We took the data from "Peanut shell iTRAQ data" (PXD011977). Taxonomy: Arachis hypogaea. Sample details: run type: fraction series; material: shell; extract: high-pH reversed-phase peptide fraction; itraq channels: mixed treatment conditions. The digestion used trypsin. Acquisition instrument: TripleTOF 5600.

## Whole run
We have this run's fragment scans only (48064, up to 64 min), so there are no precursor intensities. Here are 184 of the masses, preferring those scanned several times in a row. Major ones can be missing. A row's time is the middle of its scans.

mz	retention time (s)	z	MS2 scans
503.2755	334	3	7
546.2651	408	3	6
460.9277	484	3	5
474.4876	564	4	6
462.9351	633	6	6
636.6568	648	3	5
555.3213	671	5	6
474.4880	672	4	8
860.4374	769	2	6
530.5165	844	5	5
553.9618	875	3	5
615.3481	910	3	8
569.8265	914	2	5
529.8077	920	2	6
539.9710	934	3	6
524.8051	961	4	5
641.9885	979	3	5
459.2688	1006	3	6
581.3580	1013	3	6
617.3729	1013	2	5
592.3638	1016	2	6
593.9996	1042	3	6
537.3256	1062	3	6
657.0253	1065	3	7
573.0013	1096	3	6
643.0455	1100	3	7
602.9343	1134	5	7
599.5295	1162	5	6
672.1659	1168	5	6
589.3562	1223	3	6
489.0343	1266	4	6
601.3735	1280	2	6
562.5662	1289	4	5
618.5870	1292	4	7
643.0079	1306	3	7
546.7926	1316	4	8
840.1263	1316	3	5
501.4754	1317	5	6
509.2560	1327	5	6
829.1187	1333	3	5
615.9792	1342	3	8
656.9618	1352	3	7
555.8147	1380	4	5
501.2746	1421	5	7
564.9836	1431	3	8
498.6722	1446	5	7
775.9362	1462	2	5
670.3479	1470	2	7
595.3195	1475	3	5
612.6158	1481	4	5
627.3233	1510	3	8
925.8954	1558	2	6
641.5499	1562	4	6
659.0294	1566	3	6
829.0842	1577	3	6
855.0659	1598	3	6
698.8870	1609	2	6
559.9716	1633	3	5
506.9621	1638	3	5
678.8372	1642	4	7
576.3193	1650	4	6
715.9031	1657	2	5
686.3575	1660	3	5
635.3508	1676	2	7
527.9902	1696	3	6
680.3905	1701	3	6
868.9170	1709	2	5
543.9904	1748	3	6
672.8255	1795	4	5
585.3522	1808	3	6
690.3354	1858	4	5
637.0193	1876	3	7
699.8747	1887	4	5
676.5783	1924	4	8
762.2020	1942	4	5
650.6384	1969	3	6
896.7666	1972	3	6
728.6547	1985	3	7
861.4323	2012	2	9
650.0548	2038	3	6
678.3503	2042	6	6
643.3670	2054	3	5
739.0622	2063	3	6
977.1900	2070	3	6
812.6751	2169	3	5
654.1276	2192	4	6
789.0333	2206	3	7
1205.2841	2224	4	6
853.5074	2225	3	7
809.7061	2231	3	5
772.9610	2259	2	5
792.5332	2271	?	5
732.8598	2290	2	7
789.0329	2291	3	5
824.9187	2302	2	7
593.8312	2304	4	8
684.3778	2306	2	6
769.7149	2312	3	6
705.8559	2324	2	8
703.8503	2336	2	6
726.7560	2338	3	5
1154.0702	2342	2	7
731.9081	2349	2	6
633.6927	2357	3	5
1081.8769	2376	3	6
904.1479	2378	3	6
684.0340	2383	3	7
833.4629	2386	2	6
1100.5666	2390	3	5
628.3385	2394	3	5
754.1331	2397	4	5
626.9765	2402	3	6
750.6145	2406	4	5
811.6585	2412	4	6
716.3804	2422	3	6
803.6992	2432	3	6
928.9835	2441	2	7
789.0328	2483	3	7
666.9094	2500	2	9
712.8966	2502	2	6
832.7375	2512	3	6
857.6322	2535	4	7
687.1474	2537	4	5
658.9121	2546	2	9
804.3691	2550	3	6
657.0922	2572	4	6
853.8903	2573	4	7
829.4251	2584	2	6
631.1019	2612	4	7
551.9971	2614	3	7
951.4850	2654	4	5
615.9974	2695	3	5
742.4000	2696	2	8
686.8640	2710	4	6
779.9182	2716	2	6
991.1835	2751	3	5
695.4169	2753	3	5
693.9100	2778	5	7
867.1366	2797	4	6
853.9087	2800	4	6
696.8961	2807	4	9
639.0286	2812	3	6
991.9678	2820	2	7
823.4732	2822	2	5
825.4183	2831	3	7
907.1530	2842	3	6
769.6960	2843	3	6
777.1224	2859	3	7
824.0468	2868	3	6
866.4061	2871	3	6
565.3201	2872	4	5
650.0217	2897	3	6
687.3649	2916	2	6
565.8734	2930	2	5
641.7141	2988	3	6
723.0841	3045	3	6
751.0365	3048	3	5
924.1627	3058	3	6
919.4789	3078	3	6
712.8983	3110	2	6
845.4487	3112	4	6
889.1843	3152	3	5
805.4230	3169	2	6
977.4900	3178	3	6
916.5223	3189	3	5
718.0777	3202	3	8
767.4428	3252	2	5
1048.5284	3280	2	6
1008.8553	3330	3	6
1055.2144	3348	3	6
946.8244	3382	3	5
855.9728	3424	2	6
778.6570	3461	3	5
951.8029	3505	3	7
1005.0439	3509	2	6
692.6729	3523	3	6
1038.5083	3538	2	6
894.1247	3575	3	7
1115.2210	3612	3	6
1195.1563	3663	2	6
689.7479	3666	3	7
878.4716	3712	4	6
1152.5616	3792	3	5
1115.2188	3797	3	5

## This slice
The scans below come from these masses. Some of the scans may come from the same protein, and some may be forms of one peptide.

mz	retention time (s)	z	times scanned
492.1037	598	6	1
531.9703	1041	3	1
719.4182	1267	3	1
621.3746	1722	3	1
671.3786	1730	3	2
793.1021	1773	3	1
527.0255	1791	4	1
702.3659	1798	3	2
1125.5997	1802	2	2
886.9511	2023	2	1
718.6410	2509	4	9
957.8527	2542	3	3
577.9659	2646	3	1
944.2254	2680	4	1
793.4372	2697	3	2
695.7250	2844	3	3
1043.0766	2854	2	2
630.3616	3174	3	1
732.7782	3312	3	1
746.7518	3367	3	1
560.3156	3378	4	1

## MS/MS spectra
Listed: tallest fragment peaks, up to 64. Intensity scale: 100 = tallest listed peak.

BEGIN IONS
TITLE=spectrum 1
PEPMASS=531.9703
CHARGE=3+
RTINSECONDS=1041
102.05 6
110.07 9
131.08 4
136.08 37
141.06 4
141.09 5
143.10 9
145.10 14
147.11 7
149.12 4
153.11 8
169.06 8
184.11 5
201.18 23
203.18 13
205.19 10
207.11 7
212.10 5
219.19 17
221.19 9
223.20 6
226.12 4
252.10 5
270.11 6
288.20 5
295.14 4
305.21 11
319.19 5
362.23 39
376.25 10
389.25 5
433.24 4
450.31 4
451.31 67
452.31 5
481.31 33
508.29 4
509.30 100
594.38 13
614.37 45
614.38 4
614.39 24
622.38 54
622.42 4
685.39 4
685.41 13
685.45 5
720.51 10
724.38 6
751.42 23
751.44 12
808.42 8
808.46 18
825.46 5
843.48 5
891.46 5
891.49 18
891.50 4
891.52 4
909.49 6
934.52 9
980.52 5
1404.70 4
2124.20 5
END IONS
Putative peptide: [+304.2054]-GFIEGTAYK[+304.2054] 0.99
Fragment assignments:
* 451.31 = y1
* 614.38 = y2
* 685.41 = y3
* 843.48 = y5
* 362.23 = b1
* 509.30 = b2
* 622.38 = b3
* 751.44 = b4
* 808.46 = b5
* 909.49 = b6
* 980.52 = b7
* 825.46 = y5-H2O
* 891.49 = b6-H2O
* 481.31 = a2
* 594.38 = a3
* 102.05 = immonium E
* 136.08 = immonium Y
* 305.21 = tag ion

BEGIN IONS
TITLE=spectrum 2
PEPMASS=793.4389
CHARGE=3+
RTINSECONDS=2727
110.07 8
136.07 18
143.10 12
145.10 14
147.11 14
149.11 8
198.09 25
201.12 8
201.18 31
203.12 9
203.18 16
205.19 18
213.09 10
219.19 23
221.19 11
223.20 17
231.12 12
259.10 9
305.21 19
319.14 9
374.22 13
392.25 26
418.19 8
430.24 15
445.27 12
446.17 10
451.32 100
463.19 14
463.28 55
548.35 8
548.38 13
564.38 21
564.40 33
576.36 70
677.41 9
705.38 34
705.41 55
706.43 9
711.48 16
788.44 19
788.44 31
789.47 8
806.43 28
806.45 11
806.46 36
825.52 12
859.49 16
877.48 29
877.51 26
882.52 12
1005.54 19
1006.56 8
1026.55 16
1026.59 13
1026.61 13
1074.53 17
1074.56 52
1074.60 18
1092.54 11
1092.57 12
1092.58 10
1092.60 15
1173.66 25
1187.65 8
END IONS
Putative peptide: [+304.2054]-SALETAQSLFGSGNFIK[+304.2054] 0.99
Fragment assignments:
* 451.32 = y1
* 564.40 = y2
* 711.48 = y3
* 825.52 = y4
* 882.52 = y5
* 1026.59 = y7
* 1173.66 = y8
* 392.25 = b1
* 463.28 = b2
* 576.36 = b3
* 705.41 = b4
* 806.46 = b5
* 877.51 = b6
* 1005.54 = b7
* 1092.58 = b8
* 445.27 = b2-H2O
* 788.44 = b5-H2O
* 859.49 = b6-H2O
* 1074.56 = b8-H2O
* 1187.65 = b9-H2O
* 548.38 = a3
* 677.41 = a4
* 201.12 = internal SL
* 259.10 = internal SGN
* 319.14 = internal GNF
* 305.21 = tag ion

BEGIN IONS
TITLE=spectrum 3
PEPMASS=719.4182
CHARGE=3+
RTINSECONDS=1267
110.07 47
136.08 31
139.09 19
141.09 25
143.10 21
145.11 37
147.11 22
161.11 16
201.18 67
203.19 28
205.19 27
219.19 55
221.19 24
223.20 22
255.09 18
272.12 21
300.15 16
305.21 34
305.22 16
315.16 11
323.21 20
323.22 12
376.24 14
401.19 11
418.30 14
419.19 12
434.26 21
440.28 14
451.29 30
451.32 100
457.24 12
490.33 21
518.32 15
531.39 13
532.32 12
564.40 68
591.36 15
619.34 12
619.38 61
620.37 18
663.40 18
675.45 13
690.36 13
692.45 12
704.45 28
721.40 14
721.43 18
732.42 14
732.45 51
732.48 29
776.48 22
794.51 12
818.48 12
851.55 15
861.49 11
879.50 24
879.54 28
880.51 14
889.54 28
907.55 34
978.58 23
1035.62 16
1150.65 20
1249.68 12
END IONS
Putative peptide: K[+304.2054]GELFVGDVNTQLK[+304.2054] 0.99
Fragment assignments:
* 451.32 = y1
* 564.40 = y2
* 692.45 = y3
* 907.55 = y5
* 490.33 = b2
* 619.38 = b3
* 732.45 = b4
* 879.54 = b5
* 978.58 = b6
* 1035.62 = b7
* 1150.65 = b8
* 675.45 = y3-NH3
* 776.48 = y4-NH3
* 889.54 = y5-H2O
* 272.12 = internal VGD
* 300.15 = internal GEL
* 315.16 = internal VNT
* 419.19 = internal FVGD
* 457.24 = internal NTQL
* 305.21 = tag ion

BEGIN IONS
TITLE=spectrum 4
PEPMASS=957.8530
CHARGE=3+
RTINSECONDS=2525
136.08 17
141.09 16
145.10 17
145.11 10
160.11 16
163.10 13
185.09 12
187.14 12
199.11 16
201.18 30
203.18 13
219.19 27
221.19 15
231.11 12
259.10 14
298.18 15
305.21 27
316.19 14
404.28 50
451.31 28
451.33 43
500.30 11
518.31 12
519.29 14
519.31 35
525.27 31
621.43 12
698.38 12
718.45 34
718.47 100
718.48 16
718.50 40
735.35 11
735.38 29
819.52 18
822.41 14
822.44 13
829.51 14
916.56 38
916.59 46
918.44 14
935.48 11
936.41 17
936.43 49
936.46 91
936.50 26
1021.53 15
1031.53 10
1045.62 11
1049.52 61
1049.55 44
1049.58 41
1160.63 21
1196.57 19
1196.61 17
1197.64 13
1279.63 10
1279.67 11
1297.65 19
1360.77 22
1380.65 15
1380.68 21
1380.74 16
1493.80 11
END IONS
Putative peptide: [+304.2054]-VDTDSNLFTTITVDEPTPGLK[+304.2054] 0.99
Fragment assignments:
* 451.33 = y1
* 621.43 = y3
* 718.47 = y4
* 819.52 = y5
* 916.59 = y6
* 1045.62 = y7
* 1160.63 = y8
* 1360.77 = y10
* 404.28 = b1
* 519.31 = b2
* 735.38 = b4
* 822.41 = b5
* 936.46 = b6
* 1049.55 = b7
* 1196.61 = b8
* 1297.65 = b9
* 918.44 = b6-H2O
* 1031.53 = b7-H2O
* 1279.63 = b9-H2O
* 1380.68 = b10-H2O
* 1493.80 = b11-H2O
* 199.11 = internal PT
* 316.19 = internal TTI
* 305.21 = tag ion

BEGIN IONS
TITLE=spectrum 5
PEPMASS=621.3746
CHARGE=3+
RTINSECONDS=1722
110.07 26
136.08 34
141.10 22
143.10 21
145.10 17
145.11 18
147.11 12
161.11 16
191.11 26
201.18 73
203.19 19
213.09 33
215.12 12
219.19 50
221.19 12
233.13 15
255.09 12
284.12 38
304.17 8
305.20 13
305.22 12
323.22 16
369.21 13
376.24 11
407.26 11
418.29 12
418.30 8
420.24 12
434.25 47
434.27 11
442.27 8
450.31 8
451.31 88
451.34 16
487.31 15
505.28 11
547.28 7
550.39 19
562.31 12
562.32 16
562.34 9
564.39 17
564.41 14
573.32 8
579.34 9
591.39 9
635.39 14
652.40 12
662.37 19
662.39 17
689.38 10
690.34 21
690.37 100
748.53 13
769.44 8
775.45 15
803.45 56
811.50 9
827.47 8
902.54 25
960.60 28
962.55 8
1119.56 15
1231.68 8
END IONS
Putative peptide: [+304.2054]-EAGQIVPDALLK[+304.2054] 0.95
Fragment assignments:
* 451.31 = y1
* 564.41 = y2
* 748.53 = y4
* 960.60 = y6
* 434.25 = b1
* 562.31 = b3
* 690.37 = b4
* 803.45 = b5
* 902.54 = b6
* 775.45 = a5
* 284.12 = internal PDA

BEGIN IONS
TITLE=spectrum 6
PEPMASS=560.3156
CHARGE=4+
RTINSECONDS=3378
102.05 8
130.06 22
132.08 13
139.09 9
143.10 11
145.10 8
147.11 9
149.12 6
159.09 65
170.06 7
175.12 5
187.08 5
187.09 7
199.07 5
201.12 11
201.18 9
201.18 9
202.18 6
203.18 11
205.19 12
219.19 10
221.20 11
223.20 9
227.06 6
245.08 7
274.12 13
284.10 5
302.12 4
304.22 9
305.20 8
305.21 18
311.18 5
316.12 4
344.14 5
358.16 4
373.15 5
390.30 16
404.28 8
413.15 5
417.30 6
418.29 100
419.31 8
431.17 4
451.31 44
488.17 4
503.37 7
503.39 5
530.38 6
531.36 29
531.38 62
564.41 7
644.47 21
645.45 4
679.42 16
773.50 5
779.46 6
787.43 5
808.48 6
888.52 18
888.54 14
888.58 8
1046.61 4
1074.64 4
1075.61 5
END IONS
Putative peptide: [+304.2054]-LLIEDWEGAVEDLK[+304.2054] 0.99
Fragment assignments:
* 451.31 = y1
* 564.41 = y2
* 679.42 = y3
* 808.48 = y4
* 418.29 = b1
* 531.38 = b2
* 644.47 = b3
* 773.50 = b4
* 888.54 = b5
* 1074.64 = b6
* 390.30 = a1
* 503.39 = a2
* 227.06 = internal ED-H2O
* 245.08 = internal ED
* 302.12 = internal DW
* 358.16 = internal IED
* 373.15 = internal WEG
* 102.05 = immonium E
* 159.09 = immonium W

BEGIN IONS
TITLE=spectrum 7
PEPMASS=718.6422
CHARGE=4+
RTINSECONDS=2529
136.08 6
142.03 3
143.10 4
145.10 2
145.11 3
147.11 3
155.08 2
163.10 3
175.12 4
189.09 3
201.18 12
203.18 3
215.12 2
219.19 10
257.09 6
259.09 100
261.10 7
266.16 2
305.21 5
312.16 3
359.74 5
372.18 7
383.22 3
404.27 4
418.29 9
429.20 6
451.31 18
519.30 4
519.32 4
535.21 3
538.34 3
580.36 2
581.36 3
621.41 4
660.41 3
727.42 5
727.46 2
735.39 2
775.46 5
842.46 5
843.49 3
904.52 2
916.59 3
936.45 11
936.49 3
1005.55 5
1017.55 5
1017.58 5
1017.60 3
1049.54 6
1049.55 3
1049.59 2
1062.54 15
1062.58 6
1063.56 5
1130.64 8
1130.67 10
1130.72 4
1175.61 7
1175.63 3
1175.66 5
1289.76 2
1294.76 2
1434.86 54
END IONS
Same neutral mass as scan 4, at another charge and at about the same time. The peaks in common include scan 4's b1, b2, b4, b6, b7, y1 and y6.
Putative peptide: [+304.2054]-VDTDSNLFTTITVDEPTPGLK[+304.2054] 0.90
Fragment assignments:
* 451.31 = y1
* 621.41 = y3
* 359.74 = y4^2
* 916.59 = y6
* 404.27 = b1
* 519.30 = b2
* 735.39 = b4
* 936.45 = b6
* 1049.54 = b7

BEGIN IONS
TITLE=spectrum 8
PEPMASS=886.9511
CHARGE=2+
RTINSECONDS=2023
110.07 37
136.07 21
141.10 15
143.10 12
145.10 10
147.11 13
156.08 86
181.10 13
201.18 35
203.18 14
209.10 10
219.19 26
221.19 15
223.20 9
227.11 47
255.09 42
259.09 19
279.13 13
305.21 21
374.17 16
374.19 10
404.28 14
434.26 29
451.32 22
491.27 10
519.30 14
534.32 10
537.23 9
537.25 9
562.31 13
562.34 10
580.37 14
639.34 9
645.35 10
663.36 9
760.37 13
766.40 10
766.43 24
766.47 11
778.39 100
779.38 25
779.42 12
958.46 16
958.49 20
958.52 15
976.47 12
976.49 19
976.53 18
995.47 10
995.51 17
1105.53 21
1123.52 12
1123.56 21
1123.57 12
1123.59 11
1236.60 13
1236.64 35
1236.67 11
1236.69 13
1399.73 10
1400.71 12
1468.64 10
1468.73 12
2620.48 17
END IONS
Putative peptide: [+304.2054]-EGATDPTFLYFAH 0.90
Fragment assignments:
* 156.08 = y1
* 227.11 = y2
* 374.19 = y3
* 537.25 = y4
* 995.51 = y8
* 434.26 = b1
* 491.27 = b2
* 562.31 = b3
* 663.36 = b4
* 778.39 = b5
* 976.49 = b7
* 1123.56 = b8
* 1236.64 = b9
* 1399.73 = b10
* 209.10 = y2-H2O
* 645.35 = b4-H2O
* 760.37 = b5-H2O
* 958.49 = b7-H2O
* 1105.53 = b8-H2O
* 534.32 = a3
* 110.07 = immonium H
* 136.07 = immonium Y

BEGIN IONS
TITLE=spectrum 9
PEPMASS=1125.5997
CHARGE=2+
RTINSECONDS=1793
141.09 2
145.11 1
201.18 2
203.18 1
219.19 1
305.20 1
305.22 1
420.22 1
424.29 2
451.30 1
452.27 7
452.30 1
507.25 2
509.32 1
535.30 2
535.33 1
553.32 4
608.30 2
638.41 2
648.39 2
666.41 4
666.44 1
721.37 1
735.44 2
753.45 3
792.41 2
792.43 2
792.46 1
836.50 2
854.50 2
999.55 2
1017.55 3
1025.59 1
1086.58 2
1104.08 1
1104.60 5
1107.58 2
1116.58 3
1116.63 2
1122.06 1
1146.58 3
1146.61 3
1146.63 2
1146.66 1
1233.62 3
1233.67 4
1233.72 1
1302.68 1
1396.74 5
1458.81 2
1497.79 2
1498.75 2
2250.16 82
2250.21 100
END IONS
Putative peptide: [+304.2054]-FTISTYSPTGVAITSSGTR 0.99
Fragment assignments:
* 420.22 = y4
* 507.25 = y5
* 608.30 = y6
* 721.37 = y7
* 792.43 = y8
* 1146.61 = y12
* 1233.67 = y13
* 452.27 = b1
* 553.32 = b2
* 666.41 = b3
* 753.45 = b4
* 854.50 = b5
* 1017.55 = b6
* 1104.60 = b7
* 1302.68 = b9
* 648.39 = b3-H2O
* 735.44 = b4-H2O
* 999.55 = b6-H2O
* 1086.58 = b7-H2O
* 424.29 = a1
* 638.41 = a3
* 1116.58 = prec-H2O^2

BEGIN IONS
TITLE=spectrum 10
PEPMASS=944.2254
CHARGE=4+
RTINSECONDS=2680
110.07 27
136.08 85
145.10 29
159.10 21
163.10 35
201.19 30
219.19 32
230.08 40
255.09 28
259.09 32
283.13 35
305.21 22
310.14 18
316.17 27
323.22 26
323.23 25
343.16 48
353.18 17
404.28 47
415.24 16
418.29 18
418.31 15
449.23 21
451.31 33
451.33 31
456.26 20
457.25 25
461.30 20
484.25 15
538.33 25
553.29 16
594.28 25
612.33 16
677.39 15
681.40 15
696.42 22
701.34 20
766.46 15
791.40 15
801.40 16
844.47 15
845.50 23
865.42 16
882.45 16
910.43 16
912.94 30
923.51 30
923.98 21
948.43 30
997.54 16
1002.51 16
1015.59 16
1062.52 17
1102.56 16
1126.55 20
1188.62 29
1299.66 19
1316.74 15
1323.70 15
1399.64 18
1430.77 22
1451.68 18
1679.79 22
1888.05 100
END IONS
Putative peptide: [+304.2054]-FSGPFQAPTPSSYLSHFLIQTQHHLTSHFR via the M+1 peak 0.20; else [+304.2054]-LIRM[+15.9949]HFHDC[+57.0215]FVRGC[+57.0215]DGSVLLDSTATNK[+304.2054] 0.15; else [+304.2054]-FSGPFQAPTPSSYLSHFLIQTQ[+0.9840]HHLTSHFR 0.10; else [+304.2054]-FSGPFQAPTPSSYLSHFLIQ[+0.9840]TQHHLTSHFR 0.10
Fragment assignments for the first candidate:
* 449.23 = y7^2
* 110.07 = immonium H
* 136.08 = immonium Y

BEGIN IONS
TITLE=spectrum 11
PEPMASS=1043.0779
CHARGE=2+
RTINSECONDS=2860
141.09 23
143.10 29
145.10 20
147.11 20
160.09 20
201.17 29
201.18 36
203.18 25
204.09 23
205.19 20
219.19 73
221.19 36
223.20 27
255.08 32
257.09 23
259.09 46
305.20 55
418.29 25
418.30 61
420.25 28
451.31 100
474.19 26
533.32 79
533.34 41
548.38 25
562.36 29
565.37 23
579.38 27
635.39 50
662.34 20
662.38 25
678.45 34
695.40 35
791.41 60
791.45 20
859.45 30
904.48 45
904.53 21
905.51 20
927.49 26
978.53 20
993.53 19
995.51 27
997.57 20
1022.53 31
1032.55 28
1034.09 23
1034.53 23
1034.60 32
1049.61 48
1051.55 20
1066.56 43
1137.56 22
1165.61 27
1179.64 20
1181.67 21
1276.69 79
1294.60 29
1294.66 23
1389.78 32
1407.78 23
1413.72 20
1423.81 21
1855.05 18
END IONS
Putative peptide: [+304.2054]-LDEEIFNELVQK[+304.2054] 0.99
Fragment assignments:
* 451.31 = y1
* 579.38 = y2
* 678.45 = y3
* 1034.60 = y6
* 1181.67 = y7
* 1423.81 = y9
* 418.30 = b1
* 533.32 = b2
* 791.41 = b4
* 904.48 = b5
* 1051.55 = b6
* 1165.61 = b7
* 1294.66 = b8
* 562.36 = y2-NH3
* 1034.09 = prec-H2O^2

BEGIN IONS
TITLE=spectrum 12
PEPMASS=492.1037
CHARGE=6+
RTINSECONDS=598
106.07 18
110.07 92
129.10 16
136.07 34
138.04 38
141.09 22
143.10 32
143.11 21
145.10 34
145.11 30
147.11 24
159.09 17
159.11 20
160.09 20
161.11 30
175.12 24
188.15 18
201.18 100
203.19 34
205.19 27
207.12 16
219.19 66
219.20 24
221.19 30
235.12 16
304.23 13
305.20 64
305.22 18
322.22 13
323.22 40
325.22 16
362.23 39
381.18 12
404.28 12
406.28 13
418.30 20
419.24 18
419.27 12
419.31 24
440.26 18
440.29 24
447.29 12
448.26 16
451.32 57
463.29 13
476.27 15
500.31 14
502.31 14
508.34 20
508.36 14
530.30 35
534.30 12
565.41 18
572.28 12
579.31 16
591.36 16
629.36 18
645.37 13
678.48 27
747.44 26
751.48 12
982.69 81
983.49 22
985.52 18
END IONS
Putative peptide: no reliable match

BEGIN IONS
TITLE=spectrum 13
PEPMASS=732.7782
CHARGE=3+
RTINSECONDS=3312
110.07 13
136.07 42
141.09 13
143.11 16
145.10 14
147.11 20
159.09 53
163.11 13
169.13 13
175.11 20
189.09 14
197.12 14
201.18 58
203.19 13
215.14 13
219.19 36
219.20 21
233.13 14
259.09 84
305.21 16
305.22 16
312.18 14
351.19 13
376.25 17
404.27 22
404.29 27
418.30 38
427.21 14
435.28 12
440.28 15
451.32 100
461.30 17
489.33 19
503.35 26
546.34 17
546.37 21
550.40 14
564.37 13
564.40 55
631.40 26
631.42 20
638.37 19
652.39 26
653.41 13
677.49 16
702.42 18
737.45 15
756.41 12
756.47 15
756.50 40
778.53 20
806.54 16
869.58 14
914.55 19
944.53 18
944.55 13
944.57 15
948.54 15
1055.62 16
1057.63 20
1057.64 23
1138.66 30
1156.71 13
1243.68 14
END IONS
Putative peptide: [+304.2054]-LAGPLLADTYVTLLK[+304.2054] 0.90
Fragment assignments:
* 451.32 = y1
* 564.40 = y2
* 677.49 = y3
* 778.53 = y4
* 418.30 = b1
* 489.33 = b2
* 546.37 = b3
* 756.50 = b5
* 869.58 = b6
* 1055.62 = b8
* 1156.71 = b9
* 1138.66 = b9-H2O
* 136.07 = immonium Y

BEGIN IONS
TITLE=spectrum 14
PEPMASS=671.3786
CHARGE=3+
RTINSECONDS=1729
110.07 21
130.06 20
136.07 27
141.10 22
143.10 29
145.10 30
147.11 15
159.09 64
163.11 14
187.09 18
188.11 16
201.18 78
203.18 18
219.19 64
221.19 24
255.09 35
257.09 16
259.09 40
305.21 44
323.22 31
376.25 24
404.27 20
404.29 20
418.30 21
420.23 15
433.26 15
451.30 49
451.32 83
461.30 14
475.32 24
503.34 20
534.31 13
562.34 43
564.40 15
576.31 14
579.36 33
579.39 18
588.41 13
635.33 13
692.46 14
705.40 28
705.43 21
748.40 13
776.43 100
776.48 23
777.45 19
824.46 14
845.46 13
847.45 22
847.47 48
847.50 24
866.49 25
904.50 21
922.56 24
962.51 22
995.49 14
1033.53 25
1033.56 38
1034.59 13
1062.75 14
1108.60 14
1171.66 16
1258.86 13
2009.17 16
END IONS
Putative peptide: [+304.2054]-VVSDAWALDTAQK[+304.2054] 0.99
Fragment assignments:
* 451.32 = y1
* 579.39 = y2
* 866.49 = y5
* 404.29 = b1
* 503.34 = b2
* 705.40 = b4
* 776.43 = b5
* 962.51 = b6
* 1033.56 = b7
* 562.34 = y2-NH3
* 159.09 = immonium W
* 305.21 = tag ion

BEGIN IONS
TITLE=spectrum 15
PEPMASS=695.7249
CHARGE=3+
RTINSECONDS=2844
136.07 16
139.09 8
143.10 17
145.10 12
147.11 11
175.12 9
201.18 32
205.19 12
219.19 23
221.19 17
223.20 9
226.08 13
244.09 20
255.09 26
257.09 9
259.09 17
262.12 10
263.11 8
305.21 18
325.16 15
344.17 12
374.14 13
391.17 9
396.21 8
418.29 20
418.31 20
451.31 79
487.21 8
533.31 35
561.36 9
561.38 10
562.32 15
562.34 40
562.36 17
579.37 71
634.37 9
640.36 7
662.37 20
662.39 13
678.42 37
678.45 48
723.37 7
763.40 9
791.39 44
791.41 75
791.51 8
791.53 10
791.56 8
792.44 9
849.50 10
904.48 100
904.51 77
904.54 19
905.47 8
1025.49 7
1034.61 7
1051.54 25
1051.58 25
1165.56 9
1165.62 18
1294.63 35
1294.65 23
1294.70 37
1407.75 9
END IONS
The same neutral mass as scan 11, in a different charge state and at about the same time. Recurring here: that scan's b4, b5, b7, b8, y1, y2, y3 and y6.
Putative peptide: [+304.2054]-LDEEIFNELVQK[+304.2054] 0.99
Fragment assignments:
* 451.31 = y1
* 579.37 = y2
* 678.45 = y3
* 791.53 = y4
* 1034.61 = y6
* 418.31 = b1
* 533.31 = b2
* 662.37 = b3
* 791.41 = b4
* 904.48 = b5
* 1051.58 = b6
* 1165.62 = b7
* 1294.65 = b8
* 1407.75 = b9
* 562.34 = y2-NH3
* 634.37 = a3
* 487.21 = internal DEEI

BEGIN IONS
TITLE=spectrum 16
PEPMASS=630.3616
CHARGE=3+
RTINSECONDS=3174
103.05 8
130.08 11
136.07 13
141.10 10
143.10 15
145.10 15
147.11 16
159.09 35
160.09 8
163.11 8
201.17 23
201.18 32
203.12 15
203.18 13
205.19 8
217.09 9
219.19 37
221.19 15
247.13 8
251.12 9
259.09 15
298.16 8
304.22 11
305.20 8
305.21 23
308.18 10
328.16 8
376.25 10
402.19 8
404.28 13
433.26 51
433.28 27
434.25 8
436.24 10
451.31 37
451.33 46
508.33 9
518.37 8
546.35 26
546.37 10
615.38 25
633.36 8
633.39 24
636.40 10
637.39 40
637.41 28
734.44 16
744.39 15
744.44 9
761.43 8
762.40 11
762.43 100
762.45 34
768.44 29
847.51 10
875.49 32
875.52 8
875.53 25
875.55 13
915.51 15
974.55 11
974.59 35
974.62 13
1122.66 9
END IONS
Putative peptide: [+304.2054]-QLSELVFMWK[+304.2054] 0.99
Fragment assignments:
* 451.33 = y1
* 637.39 = y2
* 768.44 = y3
* 915.51 = y4
* 433.26 = b1
* 546.35 = b2
* 633.39 = b3
* 762.43 = b4
* 875.52 = b5
* 974.59 = b6
* 615.38 = b3-H2O
* 518.37 = a2
* 734.44 = a4
* 159.09 = immonium W

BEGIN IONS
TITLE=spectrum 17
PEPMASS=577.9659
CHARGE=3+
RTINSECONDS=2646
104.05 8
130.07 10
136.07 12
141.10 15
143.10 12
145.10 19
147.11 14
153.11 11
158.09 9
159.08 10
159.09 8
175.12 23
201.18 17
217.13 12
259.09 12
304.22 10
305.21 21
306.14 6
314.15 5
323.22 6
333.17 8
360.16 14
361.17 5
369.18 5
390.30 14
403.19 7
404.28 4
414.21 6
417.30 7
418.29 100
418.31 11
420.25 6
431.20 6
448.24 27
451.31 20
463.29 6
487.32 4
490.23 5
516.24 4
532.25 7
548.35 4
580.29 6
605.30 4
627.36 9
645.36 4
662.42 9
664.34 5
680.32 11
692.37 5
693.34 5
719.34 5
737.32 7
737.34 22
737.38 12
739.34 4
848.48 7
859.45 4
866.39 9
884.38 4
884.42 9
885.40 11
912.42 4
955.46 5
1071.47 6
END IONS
Putative peptide: [+304.2054]-LPFN[+0.9840]AFGTMAMAR 0.95
Fragment assignments:
* 175.12 = y1
* 448.24 = y4
* 680.32 = y6
* 737.34 = y7
* 884.42 = y8
* 955.46 = y9
* 662.42 = b3
* 848.48 = b5
* 158.09 = y1-NH3
* 431.20 = y4-NH3
* 719.34 = y7-H2O
* 866.39 = y8-H2O
* 390.30 = a1
* 360.16 = internal PFN[+0.9840]
* 104.05 = immonium M
* 305.21 = tag ion

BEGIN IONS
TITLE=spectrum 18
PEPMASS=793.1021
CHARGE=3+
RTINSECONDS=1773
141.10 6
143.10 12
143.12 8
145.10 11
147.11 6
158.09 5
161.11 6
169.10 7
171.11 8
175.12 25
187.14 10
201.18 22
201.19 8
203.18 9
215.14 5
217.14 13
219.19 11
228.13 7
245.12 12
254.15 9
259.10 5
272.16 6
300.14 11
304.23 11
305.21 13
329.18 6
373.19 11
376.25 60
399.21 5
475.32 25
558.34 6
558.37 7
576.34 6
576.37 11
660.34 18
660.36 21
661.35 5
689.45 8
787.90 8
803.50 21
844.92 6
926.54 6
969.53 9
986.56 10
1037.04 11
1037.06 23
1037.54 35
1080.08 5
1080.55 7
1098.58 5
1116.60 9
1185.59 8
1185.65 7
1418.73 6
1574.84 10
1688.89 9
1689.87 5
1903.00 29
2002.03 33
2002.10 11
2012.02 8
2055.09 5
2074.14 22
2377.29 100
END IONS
Putative peptide: [+304.2054]-AVTINPFQSEGLRPAMVSR 0.90
Fragment assignments:
* 175.12 = y1
* 660.34 = y6
* 986.56 = y9
* 787.90 = y14^2
* 844.92 = y15^2
* 1903.00 = y17
* 2002.03 = y18
* 376.25 = b1
* 475.32 = b2
* 576.37 = b3
* 689.45 = b4
* 803.50 = b5
* 158.09 = y1-NH3
* 245.12 = y2-NH3
* 969.53 = y9-NH3
* 1098.58 = y10-NH3
* 1185.59 = y11-NH3
* 2377.29 = prec
* 300.14 = internal PAM
* 373.19 = internal PFQ
* 399.21 = internal PAMV

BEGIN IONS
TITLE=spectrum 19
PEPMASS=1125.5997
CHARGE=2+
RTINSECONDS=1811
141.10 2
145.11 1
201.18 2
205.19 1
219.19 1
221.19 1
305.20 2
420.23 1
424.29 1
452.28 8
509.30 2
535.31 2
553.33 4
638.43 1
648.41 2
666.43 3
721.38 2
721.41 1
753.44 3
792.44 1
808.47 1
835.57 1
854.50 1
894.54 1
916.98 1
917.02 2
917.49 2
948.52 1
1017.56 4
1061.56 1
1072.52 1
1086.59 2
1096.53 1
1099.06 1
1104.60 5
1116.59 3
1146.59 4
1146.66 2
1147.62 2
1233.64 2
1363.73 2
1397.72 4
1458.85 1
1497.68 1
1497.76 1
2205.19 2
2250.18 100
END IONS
The same precursor as scan 9 and at about the same time. Recurring here: scan 9's b1, b2, b4, b5, b6, b7, y7 and y12.
Putative peptide: [+304.2054]-FTISTYSPTGVAITSSGTR 0.90
Fragment assignments:
* 721.38 = y7
* 948.52 = y10
* 1146.59 = y12
* 1233.64 = y13
* 1497.76 = y15
* 452.28 = b1
* 553.33 = b2
* 753.44 = b4
* 854.50 = b5
* 1017.56 = b6
* 1104.60 = b7
* 535.31 = b2-H2O
* 648.41 = b3-H2O
* 1086.59 = b7-H2O
* 424.29 = a1
* 638.43 = a3
* 1116.59 = prec-H2O^2
* 2250.18 = prec

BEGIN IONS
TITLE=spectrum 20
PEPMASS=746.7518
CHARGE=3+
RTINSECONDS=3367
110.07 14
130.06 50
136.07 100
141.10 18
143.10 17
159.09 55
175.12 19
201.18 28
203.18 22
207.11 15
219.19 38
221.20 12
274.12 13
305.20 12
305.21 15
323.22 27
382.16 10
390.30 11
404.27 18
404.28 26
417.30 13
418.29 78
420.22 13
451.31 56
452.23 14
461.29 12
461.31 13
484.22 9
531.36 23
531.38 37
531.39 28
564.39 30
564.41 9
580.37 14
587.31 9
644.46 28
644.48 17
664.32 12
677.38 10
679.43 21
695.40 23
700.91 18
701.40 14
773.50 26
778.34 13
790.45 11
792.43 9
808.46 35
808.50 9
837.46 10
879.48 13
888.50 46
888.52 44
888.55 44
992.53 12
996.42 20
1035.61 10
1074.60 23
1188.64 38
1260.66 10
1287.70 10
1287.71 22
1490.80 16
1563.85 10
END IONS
Same neutral mass as scan 6, at another charge and at about the same time. Recurring here: that scan's b1, b2, b3, b4, b5, y1, y2 and y3.
Putative peptide: [+304.2054]-LLIEDWEGAVEDLK[+304.2054] 0.99
Fragment assignments:
* 451.31 = y1
* 564.41 = y2
* 679.43 = y3
* 808.46 = y4
* 1035.61 = y7
* 418.29 = b1
* 531.38 = b2
* 644.46 = b3
* 773.50 = b4
* 888.52 = b5
* 1074.60 = b6
* 1260.66 = b8
* 790.45 = y4-H2O
* 390.30 = a1
* 159.09 = immonium W

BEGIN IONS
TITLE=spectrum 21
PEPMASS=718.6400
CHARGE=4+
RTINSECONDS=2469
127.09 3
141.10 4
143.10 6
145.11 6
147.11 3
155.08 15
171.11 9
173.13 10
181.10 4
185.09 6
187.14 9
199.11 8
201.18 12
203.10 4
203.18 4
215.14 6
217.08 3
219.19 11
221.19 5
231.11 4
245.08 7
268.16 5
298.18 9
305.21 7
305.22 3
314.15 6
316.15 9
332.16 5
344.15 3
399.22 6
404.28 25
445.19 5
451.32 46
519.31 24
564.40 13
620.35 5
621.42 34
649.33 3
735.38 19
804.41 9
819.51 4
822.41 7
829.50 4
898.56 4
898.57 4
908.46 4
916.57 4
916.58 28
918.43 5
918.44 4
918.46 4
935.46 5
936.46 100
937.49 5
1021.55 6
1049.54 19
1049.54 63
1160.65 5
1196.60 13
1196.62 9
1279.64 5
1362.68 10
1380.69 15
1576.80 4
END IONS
Same neutral mass as scan 4, in a different charge state. Shared peaks include that scan's b6, b7, b8, y1, y3, y5, y6 and y8.
Putative peptide: [+304.2054]-VDTDSNLFTTITVDEPTPGLK[+304.2054] 0.99
Fragment assignments:
* 451.32 = y1
* 564.40 = y2
* 621.42 = y3
* 819.51 = y5
* 916.58 = y6
* 1160.65 = y8
* 404.28 = b1
* 519.31 = b2
* 620.35 = b3
* 735.38 = b4
* 822.41 = b5
* 936.46 = b6
* 1049.54 = b7
* 1196.60 = b8
* 898.56 = y6-H2O
* 804.41 = b5-H2O
* 918.44 = b6-H2O
* 1279.64 = b9-H2O
* 1380.69 = b10-H2O
* 908.46 = a6
* 1021.55 = a7
* 127.09 = internal PG-CO
* 155.08 = internal PG
* 171.11 = internal GL
* 181.10 = internal PT-H2O
* 185.09 = internal TT-H2O
* 199.11 = internal PT
* 203.10 = internal TT
* 217.08 = internal DT
* 245.08 = internal DE
* 268.16 = internal PGL
* 316.15 = internal TVD
* 445.19 = internal TVDE

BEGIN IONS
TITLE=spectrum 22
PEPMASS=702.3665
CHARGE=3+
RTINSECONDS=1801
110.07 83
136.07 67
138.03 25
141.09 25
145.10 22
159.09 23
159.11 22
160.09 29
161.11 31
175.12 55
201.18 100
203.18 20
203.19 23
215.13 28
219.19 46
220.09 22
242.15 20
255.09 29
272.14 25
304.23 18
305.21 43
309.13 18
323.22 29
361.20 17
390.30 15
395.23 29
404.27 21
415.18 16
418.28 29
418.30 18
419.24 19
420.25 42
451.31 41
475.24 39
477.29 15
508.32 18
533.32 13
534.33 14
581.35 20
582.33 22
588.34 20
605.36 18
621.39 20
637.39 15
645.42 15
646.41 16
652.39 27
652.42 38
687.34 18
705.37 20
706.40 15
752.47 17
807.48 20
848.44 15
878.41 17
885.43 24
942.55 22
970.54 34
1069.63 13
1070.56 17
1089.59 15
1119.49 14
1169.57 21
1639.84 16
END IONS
Putative peptide: [+304.2054]-LYAHFVNAPTPDWNR 0.99
Fragment assignments:
* 175.12 = y1
* 475.24 = y3
* 885.43 = y7
* 1169.57 = y10
* 418.30 = b1
* 581.35 = b2
* 652.39 = b3
* 395.23 = b4^2
* 272.14 = y2-NH3
* 390.30 = a1
* 110.07 = immonium H
* 136.07 = immonium Y
* 159.09 = immonium W

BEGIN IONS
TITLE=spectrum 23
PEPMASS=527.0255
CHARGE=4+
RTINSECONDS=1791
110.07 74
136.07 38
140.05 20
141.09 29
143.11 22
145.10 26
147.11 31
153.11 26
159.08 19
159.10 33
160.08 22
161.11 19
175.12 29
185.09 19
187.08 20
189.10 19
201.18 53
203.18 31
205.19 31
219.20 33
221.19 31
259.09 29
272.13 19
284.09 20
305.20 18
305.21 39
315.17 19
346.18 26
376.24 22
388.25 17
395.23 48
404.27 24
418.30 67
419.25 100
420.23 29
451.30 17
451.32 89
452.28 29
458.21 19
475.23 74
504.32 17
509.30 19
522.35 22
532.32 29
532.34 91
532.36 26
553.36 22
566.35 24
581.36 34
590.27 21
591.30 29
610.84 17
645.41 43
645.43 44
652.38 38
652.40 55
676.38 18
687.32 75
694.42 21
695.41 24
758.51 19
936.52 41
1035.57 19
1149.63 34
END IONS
The same neutral mass as scan 22, at another charge and at about the same time. Shared peaks include that scan's b1, b2, b3, b4^2, y1 and y3.
Putative peptide: [+304.2054]-LYAHFVNAPTPDWNR 0.99
Fragment assignments:
* 175.12 = y1
* 475.23 = y3
* 590.27 = y4
* 687.32 = y5
* 418.30 = b1
* 581.36 = b2
* 652.40 = b3
* 395.23 = b4^2
* 936.52 = b5
* 1149.63 = b7
* 610.84 = b8^2
* 272.13 = y2-NH3
* 458.21 = y3-NH3
* 509.30 = b6-H2O^2
* 553.36 = a2
* 110.07 = immonium H
* 305.21 = tag ion

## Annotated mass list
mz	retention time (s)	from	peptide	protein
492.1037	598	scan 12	not assigned	-
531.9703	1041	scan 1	[+304.2054]-GFIEGTAYK[+304.2054]	Lipocalin/cytosolic fatty-acid binding domain-containing protein (A0A445EMX2)
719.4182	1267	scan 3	K[+304.2054]GELFVGDVNTQLK[+304.2054]	Uncharacterized protein (A0A444ZQ84)
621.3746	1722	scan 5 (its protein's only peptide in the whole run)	[+304.2054]-EAGQIVPDALLK[+304.2054]	chorismate mutase (A0A444X8F9) (rests on one peptide)
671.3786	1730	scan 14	[+304.2054]-VVSDAWALDTAQK[+304.2054]	Serine/threonine-protein phosphatase (A0A445E8Z0)
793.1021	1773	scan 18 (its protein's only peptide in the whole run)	[+304.2054]-AVTINPFQSEGLRPAMVSR	AIG1-type G domain-containing protein (A0A445CUB1) (rests on one peptide)
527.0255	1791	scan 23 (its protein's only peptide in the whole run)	[+304.2054]-LYAHFVNAPTPDWNR	PsbP C-terminal domain-containing protein (A0A445BYX6) (rests on one peptide)
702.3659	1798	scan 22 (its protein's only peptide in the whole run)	[+304.2054]-LYAHFVNAPTPDWNR	PsbP C-terminal domain-containing protein (A0A445BYX6) (rests on one peptide)
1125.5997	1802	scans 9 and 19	[+304.2054]-FTISTYSPTGVAITSSGTR	Uncharacterized protein (A0A444ZQ84)
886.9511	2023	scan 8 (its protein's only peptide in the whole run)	[+304.2054]-EGATDPTFLYFAH	Translationally-controlled tumor protein homolog (A0A6B9VAY7) (rests on one peptide)
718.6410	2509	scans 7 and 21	[+304.2054]-VDTDSNLFTTITVDEPTPGLK[+304.2054]	Uncharacterized protein (A0A444ZQ84)
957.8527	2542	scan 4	[+304.2054]-VDTDSNLFTTITVDEPTPGLK[+304.2054]	Uncharacterized protein (A0A444ZQ84)
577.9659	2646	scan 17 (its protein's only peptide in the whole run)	[+304.2054]-LPFN[+0.9840]AFGTMAMAR	peptidylprolyl isomerase (A0A444Z235) (rests on one peptide)
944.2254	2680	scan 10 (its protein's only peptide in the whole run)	[+304.2054]-FSGPFQAPTPSSYLSHFLIQTQHHLTSHFR via the M+1 peak (only a guess)	Uncharacterized protein (A0A445CJT5), if the peptide is right (rests on one peptide)
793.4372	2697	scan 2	[+304.2054]-SALETAQSLFGSGNFIK[+304.2054]	J domain-containing protein (A0A444YN63)
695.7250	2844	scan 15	[+304.2054]-LDEEIFNELVQK[+304.2054]	Lipocalin/cytosolic fatty-acid binding domain-containing protein (A0A445EMX2)
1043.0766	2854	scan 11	[+304.2054]-LDEEIFNELVQK[+304.2054]	Lipocalin/cytosolic fatty-acid binding domain-containing protein (A0A445EMX2)
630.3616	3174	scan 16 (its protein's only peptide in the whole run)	[+304.2054]-QLSELVFMWK[+304.2054]	Glycosyltransferase (A0A445DBM1) (rests on one peptide)
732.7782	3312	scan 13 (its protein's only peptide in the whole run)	[+304.2054]-LAGPLLADTYVTLLK[+304.2054]	Glycerol-3-phosphate dehydrogenase [NAD(+)] (A0A445E242) (rests on one peptide)
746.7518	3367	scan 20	[+304.2054]-LLIEDWEGAVEDLK[+304.2054]	J domain-containing protein (A0A444YN63)
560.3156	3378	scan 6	[+304.2054]-LLIEDWEGAVEDLK[+304.2054]	J domain-containing protein (A0A444YN63)

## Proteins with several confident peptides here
- Scans 1, 11 and 15: 2 peptides of Lipocalin/cytosolic fatty-acid binding domain-containing protein (Ahy_A01g001344, A0A445EMX2). These scans cover residues 64-72 and 132-143 of its 185 residues.
- Scans 2, 6 and 20: 2 peptides of J domain-containing protein (Ahy_B06g082310, A0A444YN63). These scans cover residues 134-150 and 330-343 of its 492 residues.
- Scans 3, 4, 7, 9, 19 and 21: 3 peptides of Uncharacterized protein (Ahy_A04g017726, A0A444ZQ84). These scans cover residues 29-61 and 71-91 of its 276 residues.